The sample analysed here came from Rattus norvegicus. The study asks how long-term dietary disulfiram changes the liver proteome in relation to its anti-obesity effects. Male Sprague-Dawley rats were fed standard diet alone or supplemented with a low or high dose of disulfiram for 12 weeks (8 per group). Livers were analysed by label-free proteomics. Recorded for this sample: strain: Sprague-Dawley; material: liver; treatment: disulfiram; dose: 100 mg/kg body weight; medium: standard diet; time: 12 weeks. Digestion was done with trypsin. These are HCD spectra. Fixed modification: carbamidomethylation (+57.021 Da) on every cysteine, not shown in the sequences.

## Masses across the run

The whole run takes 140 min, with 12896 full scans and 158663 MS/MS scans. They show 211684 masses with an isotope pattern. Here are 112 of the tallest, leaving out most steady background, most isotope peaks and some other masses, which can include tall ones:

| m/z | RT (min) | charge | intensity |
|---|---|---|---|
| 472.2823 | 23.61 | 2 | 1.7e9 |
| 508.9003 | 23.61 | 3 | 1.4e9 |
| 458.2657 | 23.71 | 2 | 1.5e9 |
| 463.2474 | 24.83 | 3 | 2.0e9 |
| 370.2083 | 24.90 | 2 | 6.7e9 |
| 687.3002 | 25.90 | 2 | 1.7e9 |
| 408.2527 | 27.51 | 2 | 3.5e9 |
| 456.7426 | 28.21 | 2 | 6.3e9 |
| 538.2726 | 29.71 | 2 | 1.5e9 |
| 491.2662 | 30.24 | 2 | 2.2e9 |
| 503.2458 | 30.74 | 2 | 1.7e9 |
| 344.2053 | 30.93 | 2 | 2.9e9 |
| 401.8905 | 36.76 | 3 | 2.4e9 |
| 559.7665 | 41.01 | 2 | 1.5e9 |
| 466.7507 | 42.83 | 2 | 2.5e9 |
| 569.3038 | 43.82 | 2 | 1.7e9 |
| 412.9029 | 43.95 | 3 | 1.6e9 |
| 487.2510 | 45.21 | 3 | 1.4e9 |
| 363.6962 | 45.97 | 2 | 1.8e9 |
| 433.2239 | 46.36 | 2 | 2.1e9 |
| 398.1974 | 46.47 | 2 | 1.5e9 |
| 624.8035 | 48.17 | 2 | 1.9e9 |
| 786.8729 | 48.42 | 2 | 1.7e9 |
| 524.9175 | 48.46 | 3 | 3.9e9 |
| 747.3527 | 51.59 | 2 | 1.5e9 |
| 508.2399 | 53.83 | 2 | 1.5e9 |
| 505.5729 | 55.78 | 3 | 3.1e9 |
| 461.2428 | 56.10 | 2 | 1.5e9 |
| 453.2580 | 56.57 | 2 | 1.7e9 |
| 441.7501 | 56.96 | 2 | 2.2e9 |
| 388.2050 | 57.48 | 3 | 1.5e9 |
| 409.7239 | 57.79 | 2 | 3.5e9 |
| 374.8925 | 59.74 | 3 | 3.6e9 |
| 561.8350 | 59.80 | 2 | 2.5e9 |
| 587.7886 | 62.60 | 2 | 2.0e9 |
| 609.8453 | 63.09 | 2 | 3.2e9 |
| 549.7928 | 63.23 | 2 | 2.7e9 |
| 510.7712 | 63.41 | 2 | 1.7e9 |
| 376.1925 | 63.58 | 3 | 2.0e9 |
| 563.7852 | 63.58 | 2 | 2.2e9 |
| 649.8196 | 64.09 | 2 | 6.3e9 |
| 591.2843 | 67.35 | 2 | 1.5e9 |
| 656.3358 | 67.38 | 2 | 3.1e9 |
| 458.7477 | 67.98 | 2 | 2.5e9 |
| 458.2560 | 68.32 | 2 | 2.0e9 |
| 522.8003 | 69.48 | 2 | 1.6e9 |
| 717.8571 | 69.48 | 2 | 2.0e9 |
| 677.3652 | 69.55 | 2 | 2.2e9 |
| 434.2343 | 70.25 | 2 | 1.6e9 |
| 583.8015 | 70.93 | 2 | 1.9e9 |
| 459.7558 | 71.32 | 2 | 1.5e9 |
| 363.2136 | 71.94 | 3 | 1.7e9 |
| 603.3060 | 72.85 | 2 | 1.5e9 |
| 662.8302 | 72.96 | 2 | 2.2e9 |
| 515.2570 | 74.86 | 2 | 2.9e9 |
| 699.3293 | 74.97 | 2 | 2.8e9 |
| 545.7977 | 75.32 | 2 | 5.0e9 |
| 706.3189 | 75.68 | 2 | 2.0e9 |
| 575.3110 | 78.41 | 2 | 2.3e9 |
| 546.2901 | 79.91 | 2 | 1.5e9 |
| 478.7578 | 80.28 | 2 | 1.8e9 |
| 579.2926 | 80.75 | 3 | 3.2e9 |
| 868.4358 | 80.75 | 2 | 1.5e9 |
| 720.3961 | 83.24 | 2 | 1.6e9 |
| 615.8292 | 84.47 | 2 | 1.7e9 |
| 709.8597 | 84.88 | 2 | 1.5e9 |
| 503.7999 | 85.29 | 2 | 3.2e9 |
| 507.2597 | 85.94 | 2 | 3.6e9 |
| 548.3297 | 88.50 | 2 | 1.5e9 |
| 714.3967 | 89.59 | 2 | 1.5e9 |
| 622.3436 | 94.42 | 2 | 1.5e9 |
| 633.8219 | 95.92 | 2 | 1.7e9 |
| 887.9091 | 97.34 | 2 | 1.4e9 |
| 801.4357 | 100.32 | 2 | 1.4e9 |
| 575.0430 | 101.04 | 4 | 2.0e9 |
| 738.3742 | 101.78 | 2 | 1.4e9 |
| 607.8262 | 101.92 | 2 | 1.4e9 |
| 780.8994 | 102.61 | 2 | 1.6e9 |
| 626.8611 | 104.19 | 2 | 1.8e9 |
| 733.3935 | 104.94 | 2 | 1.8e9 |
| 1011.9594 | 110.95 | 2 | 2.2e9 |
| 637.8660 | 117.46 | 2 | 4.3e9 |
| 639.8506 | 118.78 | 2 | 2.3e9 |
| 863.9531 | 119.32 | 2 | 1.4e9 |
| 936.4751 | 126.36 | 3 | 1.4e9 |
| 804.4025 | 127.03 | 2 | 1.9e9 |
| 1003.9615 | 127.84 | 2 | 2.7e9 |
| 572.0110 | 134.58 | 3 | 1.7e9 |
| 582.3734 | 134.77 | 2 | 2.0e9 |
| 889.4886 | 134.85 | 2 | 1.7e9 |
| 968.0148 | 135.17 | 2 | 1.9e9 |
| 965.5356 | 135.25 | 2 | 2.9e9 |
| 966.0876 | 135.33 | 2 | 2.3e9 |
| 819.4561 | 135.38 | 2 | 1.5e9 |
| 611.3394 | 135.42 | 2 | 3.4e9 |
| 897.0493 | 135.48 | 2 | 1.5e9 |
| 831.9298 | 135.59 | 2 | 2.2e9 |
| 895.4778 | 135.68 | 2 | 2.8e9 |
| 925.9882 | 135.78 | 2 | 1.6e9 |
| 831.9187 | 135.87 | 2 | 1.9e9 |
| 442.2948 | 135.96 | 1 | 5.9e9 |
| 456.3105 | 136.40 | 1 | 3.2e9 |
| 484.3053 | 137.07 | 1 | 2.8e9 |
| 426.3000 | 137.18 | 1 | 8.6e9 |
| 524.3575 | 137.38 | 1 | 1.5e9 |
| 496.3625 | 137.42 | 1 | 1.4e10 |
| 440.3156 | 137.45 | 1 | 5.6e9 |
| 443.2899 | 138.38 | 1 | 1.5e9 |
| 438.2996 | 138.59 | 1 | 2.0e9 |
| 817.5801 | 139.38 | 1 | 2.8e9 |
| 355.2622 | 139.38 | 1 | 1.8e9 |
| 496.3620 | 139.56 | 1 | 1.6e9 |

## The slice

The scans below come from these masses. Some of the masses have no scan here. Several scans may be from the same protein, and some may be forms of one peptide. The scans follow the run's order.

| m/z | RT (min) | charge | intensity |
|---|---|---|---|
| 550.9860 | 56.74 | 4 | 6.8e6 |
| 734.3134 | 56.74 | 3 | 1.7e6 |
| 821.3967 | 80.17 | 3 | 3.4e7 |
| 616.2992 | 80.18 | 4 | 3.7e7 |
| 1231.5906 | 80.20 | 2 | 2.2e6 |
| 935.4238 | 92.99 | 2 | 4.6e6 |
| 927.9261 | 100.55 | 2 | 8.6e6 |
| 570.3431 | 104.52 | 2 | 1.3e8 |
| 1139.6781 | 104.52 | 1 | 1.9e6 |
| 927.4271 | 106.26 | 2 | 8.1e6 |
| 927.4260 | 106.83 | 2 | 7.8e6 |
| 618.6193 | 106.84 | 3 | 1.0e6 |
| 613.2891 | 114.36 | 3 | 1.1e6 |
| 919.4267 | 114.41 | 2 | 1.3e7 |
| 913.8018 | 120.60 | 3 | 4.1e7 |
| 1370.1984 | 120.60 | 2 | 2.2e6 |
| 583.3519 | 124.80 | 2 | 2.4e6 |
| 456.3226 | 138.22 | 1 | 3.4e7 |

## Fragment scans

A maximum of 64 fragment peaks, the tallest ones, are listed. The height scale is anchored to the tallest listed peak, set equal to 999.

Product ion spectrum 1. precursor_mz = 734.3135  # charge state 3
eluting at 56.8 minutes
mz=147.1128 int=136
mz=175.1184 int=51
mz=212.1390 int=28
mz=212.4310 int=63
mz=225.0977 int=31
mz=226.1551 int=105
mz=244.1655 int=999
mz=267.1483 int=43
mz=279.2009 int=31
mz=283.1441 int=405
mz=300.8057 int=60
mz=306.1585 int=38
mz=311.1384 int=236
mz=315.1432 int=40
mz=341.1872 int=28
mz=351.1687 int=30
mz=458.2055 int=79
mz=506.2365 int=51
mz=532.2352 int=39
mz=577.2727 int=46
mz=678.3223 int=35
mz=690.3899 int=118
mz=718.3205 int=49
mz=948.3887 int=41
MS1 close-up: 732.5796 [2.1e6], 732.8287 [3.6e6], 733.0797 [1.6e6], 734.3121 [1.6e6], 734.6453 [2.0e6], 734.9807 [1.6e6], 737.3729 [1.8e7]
Proposed sequence: YFFFHHSHGDTM[Oxidation]TAM[Oxidation]DPK [strong]
Peak assignments: 244.1655 y2 | 283.1441 a2 | 311.1384 b2 | 147.1128 y1 | 226.1551 y2-18 | 458.2055 b3 | 506.2365 y4 | 577.2727 y5 | 678.3223 y6 | 225.0977 HS internal | 341.1872 y3-18

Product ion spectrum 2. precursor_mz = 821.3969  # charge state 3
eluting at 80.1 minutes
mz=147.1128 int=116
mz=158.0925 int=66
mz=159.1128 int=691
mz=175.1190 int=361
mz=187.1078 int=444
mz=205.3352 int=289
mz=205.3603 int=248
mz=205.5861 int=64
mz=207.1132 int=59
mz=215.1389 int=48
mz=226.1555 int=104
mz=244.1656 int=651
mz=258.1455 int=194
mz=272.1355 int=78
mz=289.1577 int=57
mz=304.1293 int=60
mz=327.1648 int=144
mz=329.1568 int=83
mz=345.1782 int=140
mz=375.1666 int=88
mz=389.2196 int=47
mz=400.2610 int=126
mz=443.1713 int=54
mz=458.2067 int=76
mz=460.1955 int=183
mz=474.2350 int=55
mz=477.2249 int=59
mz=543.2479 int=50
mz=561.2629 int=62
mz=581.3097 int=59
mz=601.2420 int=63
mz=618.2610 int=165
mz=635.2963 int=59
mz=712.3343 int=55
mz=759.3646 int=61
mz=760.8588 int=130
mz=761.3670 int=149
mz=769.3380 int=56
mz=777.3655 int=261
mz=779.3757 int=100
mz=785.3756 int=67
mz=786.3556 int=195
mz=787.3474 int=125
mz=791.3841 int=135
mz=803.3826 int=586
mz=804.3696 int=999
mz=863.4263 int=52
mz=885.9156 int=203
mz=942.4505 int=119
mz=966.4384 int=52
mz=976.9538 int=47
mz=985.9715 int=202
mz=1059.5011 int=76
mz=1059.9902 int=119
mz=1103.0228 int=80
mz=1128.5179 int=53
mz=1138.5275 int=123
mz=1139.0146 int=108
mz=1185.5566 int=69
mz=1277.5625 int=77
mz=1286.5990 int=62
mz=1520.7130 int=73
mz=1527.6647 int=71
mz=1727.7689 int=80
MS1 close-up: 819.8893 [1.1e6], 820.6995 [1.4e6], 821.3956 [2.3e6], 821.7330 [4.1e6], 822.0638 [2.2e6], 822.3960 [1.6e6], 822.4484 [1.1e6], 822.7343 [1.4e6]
Proposed sequence: SVASFSIYSPHTGHQGYQDGVPK [very strong]
Peak assignments: 804.3696 y15(2+) | 159.1128 a2 | 244.1656 y2 | 187.1078 b2 | 885.9156 y16(2+) | 985.9715 y18(2+) | 258.1455 b3 | 761.3670 y14(2+) 13C | 327.1648 b4-18 | 345.1782 b4 | 791.3841 b15-18(2+) | 760.8588 y14(2+) | 400.2610 y4 | 1138.5275 y21(2+) | 942.4505 b9 | 147.1128 y1 | 226.1555 y2-18 | 1103.0228 y20(2+) | 1059.5011 y19(2+) | 1520.7130 y14 | 1185.5566 y11 | 1286.5990 y12 | 561.2629 b6-18 | 759.3646 y21(3+) | 635.2963 y12-17(2+) | 474.2350 b5-18 | 712.3343 y13(2+) | 863.4263 y8 | 976.9538 y18-18(2+)

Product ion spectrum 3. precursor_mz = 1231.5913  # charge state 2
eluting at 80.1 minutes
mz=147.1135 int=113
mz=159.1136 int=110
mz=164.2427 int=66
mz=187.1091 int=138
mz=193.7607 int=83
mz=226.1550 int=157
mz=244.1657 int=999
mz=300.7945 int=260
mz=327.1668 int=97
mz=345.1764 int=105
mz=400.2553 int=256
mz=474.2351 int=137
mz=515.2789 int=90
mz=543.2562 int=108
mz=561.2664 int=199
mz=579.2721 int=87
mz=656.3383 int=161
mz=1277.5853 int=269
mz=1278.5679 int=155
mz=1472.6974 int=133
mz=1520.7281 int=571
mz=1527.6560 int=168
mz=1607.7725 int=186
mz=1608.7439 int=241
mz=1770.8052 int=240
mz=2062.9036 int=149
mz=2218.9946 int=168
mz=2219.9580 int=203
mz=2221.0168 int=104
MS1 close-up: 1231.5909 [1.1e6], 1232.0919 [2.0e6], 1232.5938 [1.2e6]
Same neutral mass as scan 2, in a different charge state and at about the same time. The peaks in common include that scan's b2, b4, y1, y2, y4 and y14.
Proposed sequence: SVASFSIYSPHTGHQGYQDGVPK [strong]
Peak assignments: 244.1657 y2 | 1520.7281 y14 | 400.2553 y4 | 1770.8052 y16 | 561.2664 b6-18 | 1607.7725 y15 | 2218.9946 b21 | 226.1550 y2-18 | 2062.9036 b19 | 187.1091 b2 | 474.2351 b5-18 | 147.1135 y1 | 159.1136 a2 | 345.1764 b4 | 327.1668 b4-18 | 515.2789 y5 | 579.2721 b6

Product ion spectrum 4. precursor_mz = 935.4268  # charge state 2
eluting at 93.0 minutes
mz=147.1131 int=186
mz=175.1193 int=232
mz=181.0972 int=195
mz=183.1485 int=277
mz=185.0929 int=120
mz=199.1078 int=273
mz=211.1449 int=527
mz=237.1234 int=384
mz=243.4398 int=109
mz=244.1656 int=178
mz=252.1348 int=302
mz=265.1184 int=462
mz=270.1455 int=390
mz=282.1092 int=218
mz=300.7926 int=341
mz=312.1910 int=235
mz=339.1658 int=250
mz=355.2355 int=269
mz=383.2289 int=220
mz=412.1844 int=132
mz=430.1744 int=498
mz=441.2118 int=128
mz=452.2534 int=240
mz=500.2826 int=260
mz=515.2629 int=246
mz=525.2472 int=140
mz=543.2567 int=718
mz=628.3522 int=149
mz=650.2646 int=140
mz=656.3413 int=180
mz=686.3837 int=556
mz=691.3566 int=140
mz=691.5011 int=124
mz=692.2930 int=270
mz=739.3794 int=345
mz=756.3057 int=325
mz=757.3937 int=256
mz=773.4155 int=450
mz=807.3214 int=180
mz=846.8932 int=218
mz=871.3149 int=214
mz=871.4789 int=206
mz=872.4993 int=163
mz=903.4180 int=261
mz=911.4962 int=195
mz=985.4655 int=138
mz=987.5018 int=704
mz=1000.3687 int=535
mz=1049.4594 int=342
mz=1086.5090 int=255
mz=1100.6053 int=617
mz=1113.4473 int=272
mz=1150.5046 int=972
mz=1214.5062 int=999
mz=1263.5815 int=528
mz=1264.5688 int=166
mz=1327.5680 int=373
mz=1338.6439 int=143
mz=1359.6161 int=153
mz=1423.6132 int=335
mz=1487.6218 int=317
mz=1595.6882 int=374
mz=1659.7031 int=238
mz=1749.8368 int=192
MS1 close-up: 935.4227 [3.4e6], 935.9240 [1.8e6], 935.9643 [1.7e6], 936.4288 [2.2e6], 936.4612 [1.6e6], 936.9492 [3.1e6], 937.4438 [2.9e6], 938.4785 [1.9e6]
Proposed sequence: IPTACITIEDAEM[Oxidation]M[Oxidation]SR [very strong]
Peak assignments: 1214.5062 y10 | 1150.5046 y10-64 | 543.2567 b5 | 1000.3687 y8 | 1263.5815 y11-64 | 211.1449 b2 | 430.1744 PTAC internal | 270.1455 PTA internal | 1327.5680 y11 | 739.3794 b7-18 | 1049.4594 y9-64 | 1423.6132 y12-64 | 756.3057 y6 | 1487.6218 y12 | 252.1348 PTA-18 internal | 183.1485 a2 | 1113.4473 y9 | 355.2355 a4 | 903.4180 parent-64(2+) | 757.3937 b7 | 515.2629 a5 | 1659.7031 y14 | 312.1910 b3 | 175.1193 y1 | 383.2289 b4 | 871.3149 y7 | 656.3413 b6 | 628.3522 a6 | 525.2472 b5-18

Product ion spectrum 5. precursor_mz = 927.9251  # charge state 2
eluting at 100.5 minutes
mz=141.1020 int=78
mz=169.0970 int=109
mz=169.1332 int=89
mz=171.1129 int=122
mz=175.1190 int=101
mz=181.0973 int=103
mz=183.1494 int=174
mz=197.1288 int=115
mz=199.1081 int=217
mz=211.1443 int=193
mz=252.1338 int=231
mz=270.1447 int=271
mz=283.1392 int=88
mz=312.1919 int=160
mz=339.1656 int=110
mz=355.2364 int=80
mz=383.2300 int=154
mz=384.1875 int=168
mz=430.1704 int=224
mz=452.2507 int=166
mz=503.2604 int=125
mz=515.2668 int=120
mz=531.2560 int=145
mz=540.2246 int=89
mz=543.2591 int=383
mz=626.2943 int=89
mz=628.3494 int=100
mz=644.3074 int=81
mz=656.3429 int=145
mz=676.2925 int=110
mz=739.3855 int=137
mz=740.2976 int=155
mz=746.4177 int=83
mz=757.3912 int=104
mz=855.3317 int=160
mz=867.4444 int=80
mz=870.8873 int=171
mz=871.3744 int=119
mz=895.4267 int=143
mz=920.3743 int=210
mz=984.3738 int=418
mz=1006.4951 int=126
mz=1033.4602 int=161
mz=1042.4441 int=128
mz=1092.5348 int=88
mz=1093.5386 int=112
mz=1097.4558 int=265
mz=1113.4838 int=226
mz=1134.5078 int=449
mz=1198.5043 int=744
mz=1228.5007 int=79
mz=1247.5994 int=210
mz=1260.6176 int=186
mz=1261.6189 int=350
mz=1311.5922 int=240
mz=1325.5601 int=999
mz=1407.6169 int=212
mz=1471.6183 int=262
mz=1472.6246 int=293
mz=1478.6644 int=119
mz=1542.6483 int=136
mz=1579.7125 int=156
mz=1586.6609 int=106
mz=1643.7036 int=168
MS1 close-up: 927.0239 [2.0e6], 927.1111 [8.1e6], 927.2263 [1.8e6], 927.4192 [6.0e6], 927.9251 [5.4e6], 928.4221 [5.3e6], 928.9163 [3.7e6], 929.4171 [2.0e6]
Proposed sequence: IPTACITIEDAEMM[Oxidation]SR selected as M+1 [weak] or IPTACITIEDAEM[Oxidation]MSR selected as M+1 [weak]
Localization is not certain.
Peak assignments (first sequence): 1198.5043 y10 | 1134.5078 y10-64 | 984.3738 y8 | 543.2591 b5 | 1472.6246 y12 13C | 270.1447 PTA internal | 1097.4558 y9 | 1471.6183 y12 | 1311.5922 y11 | 252.1338 PTA-18 internal | 1407.6169 y12-64 | 920.3743 y8-64 | 1247.5994 y11-64 | 211.1443 b2 | 183.1494 a2 | 870.8873 y15(2+) | 1643.7036 y14 | 1033.4602 y9-64 | 312.1919 b3 | 855.3317 y7 | 1579.7125 y14-64 | 740.2976 y6 | 383.2300 b4 | 656.3429 b6 | 895.4267 parent-64(2+) | 739.3855 b7-18 | 1542.6483 y13 | 515.2668 a5 | 1478.6644 y13-64 | 757.3912 b7 | 175.1190 y1 | 628.3494 a6 | 540.2246 y4 | 644.3074 PTACIT internal | 355.2364 a4

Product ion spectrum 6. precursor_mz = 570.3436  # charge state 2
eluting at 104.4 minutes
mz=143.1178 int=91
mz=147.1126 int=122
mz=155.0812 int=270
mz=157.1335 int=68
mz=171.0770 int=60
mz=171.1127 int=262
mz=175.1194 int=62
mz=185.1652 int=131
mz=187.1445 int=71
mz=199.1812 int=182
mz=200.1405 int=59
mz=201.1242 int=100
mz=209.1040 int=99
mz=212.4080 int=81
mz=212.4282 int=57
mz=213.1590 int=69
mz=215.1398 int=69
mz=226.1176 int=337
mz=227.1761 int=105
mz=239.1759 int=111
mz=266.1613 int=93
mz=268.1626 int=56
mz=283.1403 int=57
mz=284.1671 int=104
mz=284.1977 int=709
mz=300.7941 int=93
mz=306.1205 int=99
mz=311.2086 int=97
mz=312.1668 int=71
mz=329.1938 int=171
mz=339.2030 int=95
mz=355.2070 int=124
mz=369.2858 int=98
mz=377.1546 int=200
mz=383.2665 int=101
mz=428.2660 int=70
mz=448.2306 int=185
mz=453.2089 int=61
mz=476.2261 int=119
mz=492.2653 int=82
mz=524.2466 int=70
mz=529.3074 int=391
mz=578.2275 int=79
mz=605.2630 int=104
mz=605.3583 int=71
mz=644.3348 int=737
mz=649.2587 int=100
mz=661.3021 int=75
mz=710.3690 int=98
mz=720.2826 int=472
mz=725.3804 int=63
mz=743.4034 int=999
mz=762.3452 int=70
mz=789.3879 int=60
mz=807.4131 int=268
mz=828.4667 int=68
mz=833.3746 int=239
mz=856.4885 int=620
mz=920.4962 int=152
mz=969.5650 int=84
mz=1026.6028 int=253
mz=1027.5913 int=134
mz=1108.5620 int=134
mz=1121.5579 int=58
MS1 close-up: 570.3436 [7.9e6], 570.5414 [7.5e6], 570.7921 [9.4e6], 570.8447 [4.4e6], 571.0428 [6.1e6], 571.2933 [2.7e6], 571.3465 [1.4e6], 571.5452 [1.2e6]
Proposed sequence: LGLLVDTVGPR [very strong]
Peak assignments: 743.4034 y7 | 644.3348 y6 | 284.1977 b3 | 856.4885 y8 | 529.3074 y5 | 155.0812 GP internal | 171.1127 b2 | 1026.6028 y10 | 199.1812 LL-28 internal | 329.1938 y3 | 185.1652 LV-28 internal | 227.1761 LL internal | 383.2665 GLLV internal | 201.1242 TV internal | 143.1178 a2 | 969.5650 y9 | 312.1668 y3-17 | 428.2660 y4 | 213.1590 LV internal | 725.3804 y7-18 | 175.1194 y1

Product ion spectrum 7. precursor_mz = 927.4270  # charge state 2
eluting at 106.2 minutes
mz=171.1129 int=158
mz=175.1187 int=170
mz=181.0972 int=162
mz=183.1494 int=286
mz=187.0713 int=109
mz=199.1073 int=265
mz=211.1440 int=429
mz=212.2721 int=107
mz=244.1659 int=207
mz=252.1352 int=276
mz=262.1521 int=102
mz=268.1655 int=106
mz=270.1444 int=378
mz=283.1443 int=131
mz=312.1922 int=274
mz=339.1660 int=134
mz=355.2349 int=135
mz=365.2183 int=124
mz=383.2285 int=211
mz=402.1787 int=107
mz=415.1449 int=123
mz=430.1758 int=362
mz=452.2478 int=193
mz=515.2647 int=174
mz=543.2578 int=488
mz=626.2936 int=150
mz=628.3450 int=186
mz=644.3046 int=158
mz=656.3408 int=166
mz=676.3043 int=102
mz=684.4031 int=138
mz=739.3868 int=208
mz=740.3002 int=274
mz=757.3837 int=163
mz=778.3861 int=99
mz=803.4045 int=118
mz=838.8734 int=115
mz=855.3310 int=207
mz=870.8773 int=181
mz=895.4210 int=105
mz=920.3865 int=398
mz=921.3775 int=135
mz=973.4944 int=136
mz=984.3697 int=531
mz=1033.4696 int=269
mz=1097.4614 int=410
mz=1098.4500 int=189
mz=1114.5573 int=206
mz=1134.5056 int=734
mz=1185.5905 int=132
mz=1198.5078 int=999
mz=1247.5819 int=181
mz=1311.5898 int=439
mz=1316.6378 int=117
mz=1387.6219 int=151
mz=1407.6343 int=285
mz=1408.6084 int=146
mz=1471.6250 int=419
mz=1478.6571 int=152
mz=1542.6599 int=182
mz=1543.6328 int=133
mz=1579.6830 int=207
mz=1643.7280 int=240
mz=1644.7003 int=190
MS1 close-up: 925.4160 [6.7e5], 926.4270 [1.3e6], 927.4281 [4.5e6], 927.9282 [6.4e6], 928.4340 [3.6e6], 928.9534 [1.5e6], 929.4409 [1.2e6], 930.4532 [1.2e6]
Compared with scan 4, this peptide measures about 16.00 Da lighter. The peaks in common include scan 4's b2, b3, b4, b5, b6, b7 and y1. Shifted by that mass: scan 4's y6 to 740.3002, y7 to 855.3310, y8 to 984.3697, y9 to 1097.4614, y10 to 1198.5078.
Proposed sequence: IPTACITIEDAEM[Oxidation]MSR [weak] or IPTACITIEDAEMM[Oxidation]SR [weak]
Localization is not certain.
Peak assignments (first sequence): 1198.5078 y10 | 1134.5056 y10-64 | 984.3697 y8 | 543.2578 b5 | 1311.5898 y11 | 211.1440 b2 | 1471.6250 y12 | 1097.4614 y9 | 270.1444 PTA internal | 430.1758 PTAC internal | 183.1494 a2 | 252.1352 PTA-18 internal | 312.1922 b3 | 740.3002 y6 | 199.1073 PT internal | 1643.7280 y14 | 383.2285 b4 | 739.3868 b7-18 | 855.3310 y7 | 1114.5573 b10 | 628.3450 a6 | 1542.6599 y13 | 870.8773 y15(2+) | 515.2647 a5 | 175.1187 y1 | 656.3408 b6 | 757.3837 b7 | 181.0972 PT-18 internal | 644.3046 PTACIT internal | 171.1129 PT-28 internal | 1478.6571 y13-64 | 355.2349 a4 | 1185.5905 b11 | 365.2183 b4-18 | 187.0713 DA internal | 895.4210 parent-64(2+) | 676.3043 y6-64 | 262.1521 y2

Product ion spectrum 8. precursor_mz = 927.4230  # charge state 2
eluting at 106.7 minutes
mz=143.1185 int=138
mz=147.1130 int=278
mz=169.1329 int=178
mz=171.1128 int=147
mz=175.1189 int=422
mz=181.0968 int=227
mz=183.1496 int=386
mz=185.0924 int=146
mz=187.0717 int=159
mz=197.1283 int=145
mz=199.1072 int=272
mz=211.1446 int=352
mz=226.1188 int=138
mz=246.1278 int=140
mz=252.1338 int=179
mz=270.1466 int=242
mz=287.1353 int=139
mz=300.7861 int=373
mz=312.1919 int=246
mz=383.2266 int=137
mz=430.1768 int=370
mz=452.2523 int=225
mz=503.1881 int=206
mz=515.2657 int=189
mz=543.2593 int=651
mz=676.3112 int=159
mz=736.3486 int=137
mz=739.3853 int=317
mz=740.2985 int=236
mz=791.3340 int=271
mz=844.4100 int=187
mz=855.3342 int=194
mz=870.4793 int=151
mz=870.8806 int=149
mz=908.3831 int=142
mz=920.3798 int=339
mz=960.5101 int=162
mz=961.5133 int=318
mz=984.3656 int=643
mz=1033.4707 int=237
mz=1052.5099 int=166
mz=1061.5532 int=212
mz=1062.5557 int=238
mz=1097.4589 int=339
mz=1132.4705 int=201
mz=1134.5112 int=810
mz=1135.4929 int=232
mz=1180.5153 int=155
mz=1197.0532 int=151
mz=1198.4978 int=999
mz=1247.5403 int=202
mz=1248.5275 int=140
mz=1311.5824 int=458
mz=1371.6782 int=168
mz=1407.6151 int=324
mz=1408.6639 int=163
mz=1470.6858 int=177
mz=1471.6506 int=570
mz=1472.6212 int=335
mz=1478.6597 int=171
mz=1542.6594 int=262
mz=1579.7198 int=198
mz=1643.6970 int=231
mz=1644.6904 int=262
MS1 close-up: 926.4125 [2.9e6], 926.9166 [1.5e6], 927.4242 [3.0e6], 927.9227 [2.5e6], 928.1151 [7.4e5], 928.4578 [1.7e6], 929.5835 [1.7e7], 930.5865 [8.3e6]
Against scan 4, the neutral mass is about 16.01 Da lighter. The peaks in common include scan 4's b2, b3, b4, b5 and y1. Moved by the same mass: scan 4's y6 to 740.2985, y8 to 984.3656, y9 to 1097.4589, y10 to 1198.4978, y11 to 1311.5824.
Proposed sequence: IPTACITIEDAEM[Oxidation]MSR [moderate] or IPTACITIEDAEMM[Oxidation]SR [very weak]
Localization is not certain.
Peak assignments (first sequence): 1198.4978 y10 | 1134.5112 y10-64 | 543.2593 b5 | 984.3656 y8 | 1471.6506 y12 | 1311.5824 y11 | 175.1189 y1 | 183.1496 a2 | 430.1768 PTAC internal | 211.1446 b2 | 920.3798 y8-64 | 1097.4589 y9 | 1407.6151 y12-64 | 739.3853 b7-18 | 199.1072 PT internal | 791.3340 y7-64 | 1542.6594 y13 | 1644.6904 y14 13C | 312.1919 b3 | 270.1466 PTA internal | 740.2985 y6 | 1643.6970 y14 | 181.0968 PT-18 internal | 855.3342 y7 | 515.2657 a5 | 252.1338 PTA-18 internal | 1478.6597 y13-64 | 187.0717 DA internal | 676.3112 y6-64 | 1180.5153 y10-18 | 870.4793 b8 | 870.8806 y15(2+) | 171.1128 PT-28 internal | 383.2266 b4

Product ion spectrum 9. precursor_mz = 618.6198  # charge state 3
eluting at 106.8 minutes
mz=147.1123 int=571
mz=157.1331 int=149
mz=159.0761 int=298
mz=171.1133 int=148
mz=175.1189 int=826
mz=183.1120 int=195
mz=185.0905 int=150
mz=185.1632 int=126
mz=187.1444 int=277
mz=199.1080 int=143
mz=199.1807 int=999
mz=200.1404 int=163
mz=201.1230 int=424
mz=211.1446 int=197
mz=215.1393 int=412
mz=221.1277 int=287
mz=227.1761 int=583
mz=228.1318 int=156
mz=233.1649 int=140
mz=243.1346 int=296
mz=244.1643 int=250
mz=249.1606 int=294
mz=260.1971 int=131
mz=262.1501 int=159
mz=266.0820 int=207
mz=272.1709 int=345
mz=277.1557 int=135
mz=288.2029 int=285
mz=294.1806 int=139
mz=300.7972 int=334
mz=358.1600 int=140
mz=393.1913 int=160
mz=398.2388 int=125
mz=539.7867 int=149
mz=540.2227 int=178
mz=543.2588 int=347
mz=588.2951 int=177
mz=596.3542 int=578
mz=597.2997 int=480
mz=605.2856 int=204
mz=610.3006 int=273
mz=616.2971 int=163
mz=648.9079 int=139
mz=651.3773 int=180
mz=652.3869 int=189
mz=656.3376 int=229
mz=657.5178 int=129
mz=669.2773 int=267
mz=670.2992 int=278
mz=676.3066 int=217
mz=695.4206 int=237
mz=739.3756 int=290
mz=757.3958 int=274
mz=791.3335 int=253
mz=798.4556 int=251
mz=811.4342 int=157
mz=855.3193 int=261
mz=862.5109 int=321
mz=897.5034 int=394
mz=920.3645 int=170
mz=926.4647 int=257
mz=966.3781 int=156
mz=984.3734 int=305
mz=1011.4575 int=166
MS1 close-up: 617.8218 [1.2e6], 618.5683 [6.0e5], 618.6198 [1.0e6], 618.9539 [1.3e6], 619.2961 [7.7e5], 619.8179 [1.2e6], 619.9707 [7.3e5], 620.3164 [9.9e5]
Compared with scan 4, this peptide measures about 16.00 Da lighter. Shared peaks include that scan's b2, b5, b6, b7 and y1. Shifted by that mass: that scan's y7 to 855.3193, y8 to 984.3734.
Proposed sequence: IPTACITIEDAEM[Oxidation]MSR [strong]
Peak assignments: 175.1189 y1 | 543.2588 b5 | 984.3734 y8 | 739.3756 b7-18 | 757.3958 b7 | 669.2773 y5 | 855.3193 y7 | 791.3335 y7-64 | 656.3376 b6 | 676.3066 y6-64 | 211.1446 b2 | 540.2227 y4 | 393.1913 y3 | 262.1501 y2 | 966.3781 y8-18 | 358.1600 IED internal | 294.1806 b3-18

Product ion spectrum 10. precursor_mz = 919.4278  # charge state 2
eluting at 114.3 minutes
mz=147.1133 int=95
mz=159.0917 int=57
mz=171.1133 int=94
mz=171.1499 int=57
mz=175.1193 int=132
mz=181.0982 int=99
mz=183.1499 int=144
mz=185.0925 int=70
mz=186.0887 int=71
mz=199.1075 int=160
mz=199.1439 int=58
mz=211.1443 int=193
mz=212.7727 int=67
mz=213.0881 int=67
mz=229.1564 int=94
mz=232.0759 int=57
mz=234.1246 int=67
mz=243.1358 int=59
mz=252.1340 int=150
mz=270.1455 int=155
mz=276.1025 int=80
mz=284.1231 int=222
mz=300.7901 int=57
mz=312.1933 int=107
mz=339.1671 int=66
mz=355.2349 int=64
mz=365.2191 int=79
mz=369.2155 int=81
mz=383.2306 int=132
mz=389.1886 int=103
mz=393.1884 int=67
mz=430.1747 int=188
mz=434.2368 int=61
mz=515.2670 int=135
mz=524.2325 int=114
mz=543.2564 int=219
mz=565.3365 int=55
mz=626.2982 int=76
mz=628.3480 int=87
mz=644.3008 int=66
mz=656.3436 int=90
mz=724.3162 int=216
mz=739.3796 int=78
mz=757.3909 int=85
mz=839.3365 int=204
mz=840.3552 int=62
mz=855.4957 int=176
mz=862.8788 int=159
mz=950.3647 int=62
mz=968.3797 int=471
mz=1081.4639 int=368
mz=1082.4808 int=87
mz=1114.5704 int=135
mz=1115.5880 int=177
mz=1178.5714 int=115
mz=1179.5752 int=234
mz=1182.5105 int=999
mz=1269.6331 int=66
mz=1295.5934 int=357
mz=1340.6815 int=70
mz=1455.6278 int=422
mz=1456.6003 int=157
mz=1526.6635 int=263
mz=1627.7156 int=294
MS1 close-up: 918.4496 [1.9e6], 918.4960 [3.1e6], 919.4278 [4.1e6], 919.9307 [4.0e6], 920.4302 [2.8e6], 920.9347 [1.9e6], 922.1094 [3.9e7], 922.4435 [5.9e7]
Compared with scan 9, the neutral mass is about 16.00 Da lighter. Shared peaks include scan 9's b2, b5, b6, b7, y1 and y3. Moved by the same mass: scan 9's y4 to 524.2325, y7 to 839.3365, y8 to 968.3797.
Proposed sequence: IPTACITIEDAEMMSR [very strong]
Peak assignments: 1182.5105 y10 | 968.3797 y8 | 1455.6278 y12 | 1081.4639 y9 | 1295.5934 y11 | 1627.7156 y14 | 1526.6635 y13 | 543.2564 b5 | 724.3162 y6 | 839.3365 y7 | 211.1443 b2 | 430.1747 PTAC internal | 199.1075 PT internal | 862.8788 y15(2+) | 270.1455 PTA internal | 252.1340 PTA-18 internal | 183.1499 a2 | 515.2670 a5 | 383.2306 b4 | 175.1193 y1 | 524.2325 y4 | 312.1933 b3 | 181.0982 PT-18 internal | 171.1133 PT-28 internal | 656.3436 b6 | 628.3480 a6 | 757.3909 b7 | 365.2191 b4-18 | 739.3796 b7-18 | 393.1884 y3 | 355.2349 a4 | 950.3647 y8-18 | 243.1358 IE internal | 232.0759 AC internal

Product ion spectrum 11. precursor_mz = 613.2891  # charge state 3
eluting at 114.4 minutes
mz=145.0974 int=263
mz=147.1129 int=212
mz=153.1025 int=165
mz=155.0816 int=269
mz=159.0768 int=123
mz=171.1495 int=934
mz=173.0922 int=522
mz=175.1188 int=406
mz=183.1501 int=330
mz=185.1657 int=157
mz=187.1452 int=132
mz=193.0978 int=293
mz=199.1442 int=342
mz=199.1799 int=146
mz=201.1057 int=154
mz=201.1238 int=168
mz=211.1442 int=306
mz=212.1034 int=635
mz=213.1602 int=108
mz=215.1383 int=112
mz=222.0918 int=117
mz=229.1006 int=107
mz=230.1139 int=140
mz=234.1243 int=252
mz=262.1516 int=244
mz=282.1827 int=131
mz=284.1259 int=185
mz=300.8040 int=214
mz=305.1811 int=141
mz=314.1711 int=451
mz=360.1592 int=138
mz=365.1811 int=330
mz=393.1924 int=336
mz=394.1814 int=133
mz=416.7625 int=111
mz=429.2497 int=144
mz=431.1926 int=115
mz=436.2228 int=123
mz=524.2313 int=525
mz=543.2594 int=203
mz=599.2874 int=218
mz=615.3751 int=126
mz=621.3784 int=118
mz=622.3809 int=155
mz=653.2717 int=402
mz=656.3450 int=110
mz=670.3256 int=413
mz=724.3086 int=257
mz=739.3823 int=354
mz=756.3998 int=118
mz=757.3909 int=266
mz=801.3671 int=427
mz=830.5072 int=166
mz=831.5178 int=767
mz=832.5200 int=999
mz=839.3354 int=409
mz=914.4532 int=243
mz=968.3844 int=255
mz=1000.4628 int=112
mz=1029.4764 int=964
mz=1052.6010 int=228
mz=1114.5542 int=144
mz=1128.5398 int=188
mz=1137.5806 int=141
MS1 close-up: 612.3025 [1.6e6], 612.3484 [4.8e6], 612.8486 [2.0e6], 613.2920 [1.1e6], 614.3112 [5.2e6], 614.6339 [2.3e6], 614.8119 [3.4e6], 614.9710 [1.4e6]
Same neutral mass as scan 10, in a different charge state and at about the same time. Recurring here: that scan's b6, b7, y1, y3, y4, y6, y7 and y8.
Proposed sequence: IPTACITIEDAEMMSR [very strong]
Peak assignments: 524.2313 y4 | 839.3354 y7 | 175.1188 y1 | 653.2717 y5 | 739.3823 b7-18 | 393.1924 y3 | 183.1501 a2 | 211.1442 b2 | 757.3909 b7 | 724.3086 y6 | 968.3844 y8 | 262.1516 y2 | 543.2594 b5 | 1114.5542 b10 | 656.3450 b6

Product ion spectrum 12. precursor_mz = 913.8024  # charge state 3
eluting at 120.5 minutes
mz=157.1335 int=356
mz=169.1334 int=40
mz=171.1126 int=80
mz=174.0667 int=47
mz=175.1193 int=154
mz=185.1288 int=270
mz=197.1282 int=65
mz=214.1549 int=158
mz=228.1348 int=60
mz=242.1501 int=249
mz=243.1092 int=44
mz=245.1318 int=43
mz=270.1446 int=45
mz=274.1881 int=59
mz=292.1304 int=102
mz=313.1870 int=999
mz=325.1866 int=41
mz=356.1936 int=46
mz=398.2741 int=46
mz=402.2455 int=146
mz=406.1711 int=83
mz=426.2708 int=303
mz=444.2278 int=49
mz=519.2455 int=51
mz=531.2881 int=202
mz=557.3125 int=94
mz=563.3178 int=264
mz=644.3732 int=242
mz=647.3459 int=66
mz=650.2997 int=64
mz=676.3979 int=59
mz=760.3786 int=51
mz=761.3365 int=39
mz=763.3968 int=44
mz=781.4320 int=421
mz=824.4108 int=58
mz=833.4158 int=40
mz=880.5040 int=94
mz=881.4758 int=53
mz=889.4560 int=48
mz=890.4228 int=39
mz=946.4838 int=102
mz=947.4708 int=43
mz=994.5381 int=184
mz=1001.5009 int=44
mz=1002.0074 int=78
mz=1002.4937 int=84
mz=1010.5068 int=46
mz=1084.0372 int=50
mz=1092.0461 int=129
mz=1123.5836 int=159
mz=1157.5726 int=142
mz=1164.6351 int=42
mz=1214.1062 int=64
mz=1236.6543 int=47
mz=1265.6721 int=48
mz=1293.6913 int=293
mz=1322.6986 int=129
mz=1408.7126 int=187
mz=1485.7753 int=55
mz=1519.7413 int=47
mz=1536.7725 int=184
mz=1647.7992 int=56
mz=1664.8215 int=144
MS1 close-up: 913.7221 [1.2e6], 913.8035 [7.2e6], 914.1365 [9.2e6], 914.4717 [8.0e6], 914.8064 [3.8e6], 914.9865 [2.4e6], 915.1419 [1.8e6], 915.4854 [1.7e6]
Proposed sequence: AIQIMYQNLQQDGLENVHLEQVR [very strong]
Peak assignments: 313.1870 b3 | 781.4320 y6 | 157.1335 a2 | 426.2708 b4 | 1293.6913 y11 | 185.1288 b2 | 644.3732 y5 | 531.2881 y4 | 1408.7126 y12 | 994.5381 y8 | 1536.7725 y13 | 1123.5836 y9 | 175.1193 y1 | 402.2455 y3 | 1664.8215 y14 | 1157.5726 y19(2+) | 1092.0461 y18(2+) | 946.4838 y16(2+) | 292.1304 YQ internal | 880.5040 y7 | 557.3125 b5 | 406.1711 YQN internal | 1002.0074 y17-17(2+) | 647.3459 y11(2+) | 1214.1062 y20(2+) | 228.1348 NL internal | 274.1881 y2 | 824.4108 y14-17(2+) | 1647.7992 y14-17 | 760.3786 y13-17(2+) | 889.4560 y15(2+) | 1236.6543 y10 | 1519.7413 y13-17 | 356.1936 QNL internal | 398.2741 a4 | 1010.5068 y17(2+) | 243.1092 QN internal | 1001.5009 y17-18(2+) | 245.1318 IM internal
Looks chimeric with: VAATYGTNNFLLPYGVK (2+), giving 171.1126 b2 | 242.1501 b3 | 563.3178 y5 | 676.3979 y6 | 1164.6351 y10 | 1485.7753 y13

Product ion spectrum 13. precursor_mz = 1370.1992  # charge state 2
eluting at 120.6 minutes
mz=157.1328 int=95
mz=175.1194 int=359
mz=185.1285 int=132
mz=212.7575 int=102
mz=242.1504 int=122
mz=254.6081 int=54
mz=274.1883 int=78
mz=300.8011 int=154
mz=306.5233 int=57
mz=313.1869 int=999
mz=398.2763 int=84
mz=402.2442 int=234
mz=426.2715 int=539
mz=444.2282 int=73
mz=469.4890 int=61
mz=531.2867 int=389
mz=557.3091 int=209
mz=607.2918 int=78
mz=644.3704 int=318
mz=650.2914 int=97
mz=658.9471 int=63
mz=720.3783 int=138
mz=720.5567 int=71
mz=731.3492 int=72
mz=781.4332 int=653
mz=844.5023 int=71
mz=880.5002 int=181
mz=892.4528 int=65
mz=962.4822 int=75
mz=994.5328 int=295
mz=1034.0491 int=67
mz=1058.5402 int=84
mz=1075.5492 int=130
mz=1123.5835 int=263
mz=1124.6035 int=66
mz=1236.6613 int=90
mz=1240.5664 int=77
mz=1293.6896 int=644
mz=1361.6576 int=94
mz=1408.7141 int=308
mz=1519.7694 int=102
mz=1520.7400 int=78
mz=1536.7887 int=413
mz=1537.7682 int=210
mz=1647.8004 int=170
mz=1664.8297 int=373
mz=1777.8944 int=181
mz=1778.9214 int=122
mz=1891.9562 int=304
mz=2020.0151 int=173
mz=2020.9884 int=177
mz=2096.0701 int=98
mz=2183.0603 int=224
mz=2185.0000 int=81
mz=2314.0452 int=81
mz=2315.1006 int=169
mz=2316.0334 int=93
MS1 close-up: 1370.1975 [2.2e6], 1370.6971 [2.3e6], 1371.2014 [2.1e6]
Same neutral mass as scan 12, at another charge and at about the same time. Shared peaks include scan 12's y7, y8, y9, y10, y11, y12, y13 and y14.
Proposed sequence: AIQIMYQNLQQDGLENVHLEQVR [very strong]
Peak assignments: 313.1869 b3 | 781.4332 y6 | 1293.6896 y11 | 426.2715 b4 | 1536.7887 y13 | 531.2867 y4 | 1664.8297 y14 | 175.1194 y1 | 644.3704 y5 | 1408.7141 y12 | 1891.9562 y16 | 994.5328 y8 | 1123.5835 y9 | 402.2442 y3 | 2183.0603 y18 | 557.3091 b5 | 880.5002 y7 | 1777.8944 y15 | 2020.0151 y17 | 1647.8004 y14-17 | 720.3783 b6 | 185.1285 b2 | 1075.5492 b9 | 242.1504 IQ internal | 1519.7694 y13-17 | 157.1328 a2 | 1361.6576 parent-17(2+) | 1236.6613 y10 | 398.2763 a4 | 1058.5402 b9-17 | 274.1883 y2 | 962.4822 b8

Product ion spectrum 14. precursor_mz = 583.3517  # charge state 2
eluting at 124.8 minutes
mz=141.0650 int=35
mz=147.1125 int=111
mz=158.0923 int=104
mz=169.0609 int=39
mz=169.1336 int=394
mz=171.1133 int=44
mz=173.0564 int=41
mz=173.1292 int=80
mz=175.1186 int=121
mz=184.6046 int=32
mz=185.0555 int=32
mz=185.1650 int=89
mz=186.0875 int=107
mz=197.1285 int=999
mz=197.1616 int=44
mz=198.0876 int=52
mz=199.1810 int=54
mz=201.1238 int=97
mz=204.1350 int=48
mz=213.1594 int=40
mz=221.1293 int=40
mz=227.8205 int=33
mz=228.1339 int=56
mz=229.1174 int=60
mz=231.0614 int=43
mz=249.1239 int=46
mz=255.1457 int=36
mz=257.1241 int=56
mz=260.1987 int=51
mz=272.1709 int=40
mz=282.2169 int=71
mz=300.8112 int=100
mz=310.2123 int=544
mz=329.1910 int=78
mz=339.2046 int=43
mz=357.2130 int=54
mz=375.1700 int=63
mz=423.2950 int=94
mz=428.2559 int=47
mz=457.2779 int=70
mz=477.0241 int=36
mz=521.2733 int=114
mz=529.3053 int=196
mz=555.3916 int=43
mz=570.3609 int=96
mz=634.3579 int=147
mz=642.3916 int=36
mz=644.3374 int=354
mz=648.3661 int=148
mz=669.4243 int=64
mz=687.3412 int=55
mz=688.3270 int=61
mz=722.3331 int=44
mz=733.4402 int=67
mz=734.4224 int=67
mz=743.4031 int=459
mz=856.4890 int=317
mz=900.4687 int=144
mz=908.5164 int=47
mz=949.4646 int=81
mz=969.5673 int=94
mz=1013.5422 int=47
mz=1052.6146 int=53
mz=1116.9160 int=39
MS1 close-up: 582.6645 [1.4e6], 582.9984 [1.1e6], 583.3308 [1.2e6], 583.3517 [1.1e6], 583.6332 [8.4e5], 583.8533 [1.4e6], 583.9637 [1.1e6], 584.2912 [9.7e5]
Compared with scan 6, this peptide measures about 26.02 Da heavier. Recurring here: that scan's y1, y3, y4, y5, y6, y7, y8 and y9. Shifted by that mass: scan 6's b2 to 197.1285, b3 to 310.2123.
Proposed sequence: [Delta:H(2)C(2)]-LGLLVDTVGPR [moderate]
Peak assignments: 197.1285 b2 | 310.2123 b3 | 743.4031 y7 | 169.1336 a2 | 644.3374 y6 | 856.4890 y8 | 529.3053 y5 | 175.1186 y1 | 158.0923 y1-17 | 201.1238 TV internal | 423.2950 b4 | 969.5673 y9 | 185.1650 LV-28 internal | 173.1292 TV-28 internal | 329.1910 y3 | 282.2169 a3 | 428.2559 y4 | 171.1133 GL internal | 213.1594 LV internal | 272.1709 y2 | 255.1457 y2-17

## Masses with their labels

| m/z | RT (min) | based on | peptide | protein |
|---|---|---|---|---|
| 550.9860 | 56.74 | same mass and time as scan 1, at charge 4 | YFFFHHSHGDTM[Oxidation]TAM[Oxidation]DPK | Cpq |
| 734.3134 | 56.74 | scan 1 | YFFFHHSHGDTM[Oxidation]TAM[Oxidation]DPK | Cpq |
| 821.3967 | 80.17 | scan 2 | SVASFSIYSPHTGHQGYQDGVPK | Cpq |
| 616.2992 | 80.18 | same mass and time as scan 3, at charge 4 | SVASFSIYSPHTGHQGYQDGVPK | Cpq |
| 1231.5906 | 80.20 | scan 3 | SVASFSIYSPHTGHQGYQDGVPK | Cpq |
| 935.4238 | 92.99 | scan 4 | IPTACITIEDAEM[Oxidation]M[Oxidation]SR | Cpq |
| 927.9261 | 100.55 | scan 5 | IPTACITIEDAEMM[Oxidation]SR selected as M+1 (site uncertain) | Cpq |
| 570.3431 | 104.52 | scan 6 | LGLLVDTVGPR | Cpq |
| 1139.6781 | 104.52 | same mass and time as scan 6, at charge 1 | LGLLVDTVGPR | Cpq |
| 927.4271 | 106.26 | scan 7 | IPTACITIEDAEM[Oxidation]MSR (site uncertain) | Cpq |
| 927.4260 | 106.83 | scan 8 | IPTACITIEDAEM[Oxidation]MSR (site uncertain) | Cpq |
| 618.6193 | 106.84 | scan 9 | IPTACITIEDAEM[Oxidation]MSR | Cpq |
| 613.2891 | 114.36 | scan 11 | IPTACITIEDAEMMSR | Cpq |
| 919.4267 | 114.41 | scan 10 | IPTACITIEDAEMMSR | Cpq |
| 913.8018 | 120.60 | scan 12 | AIQIMYQNLQQDGLENVHLEQVR | Cpq |
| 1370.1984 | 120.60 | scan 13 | AIQIMYQNLQQDGLENVHLEQVR | Cpq |
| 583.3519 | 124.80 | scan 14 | [Delta:H(2)C(2)]-LGLLVDTVGPR (uncertain) | Cpq, if the peptide is right |
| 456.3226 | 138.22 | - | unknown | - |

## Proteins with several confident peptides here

- Scans 1, 2, 3, 4, 5, 6, 7, 8, 9, 10, 11, 12 and 13: 5 peptides of Carboxypeptidase Q (Cpq, Q6IRK9). These scans cover residues 67-77, 87-109, 206-244 and 429-446 of its 472 residues. Scan 14 may belong here too.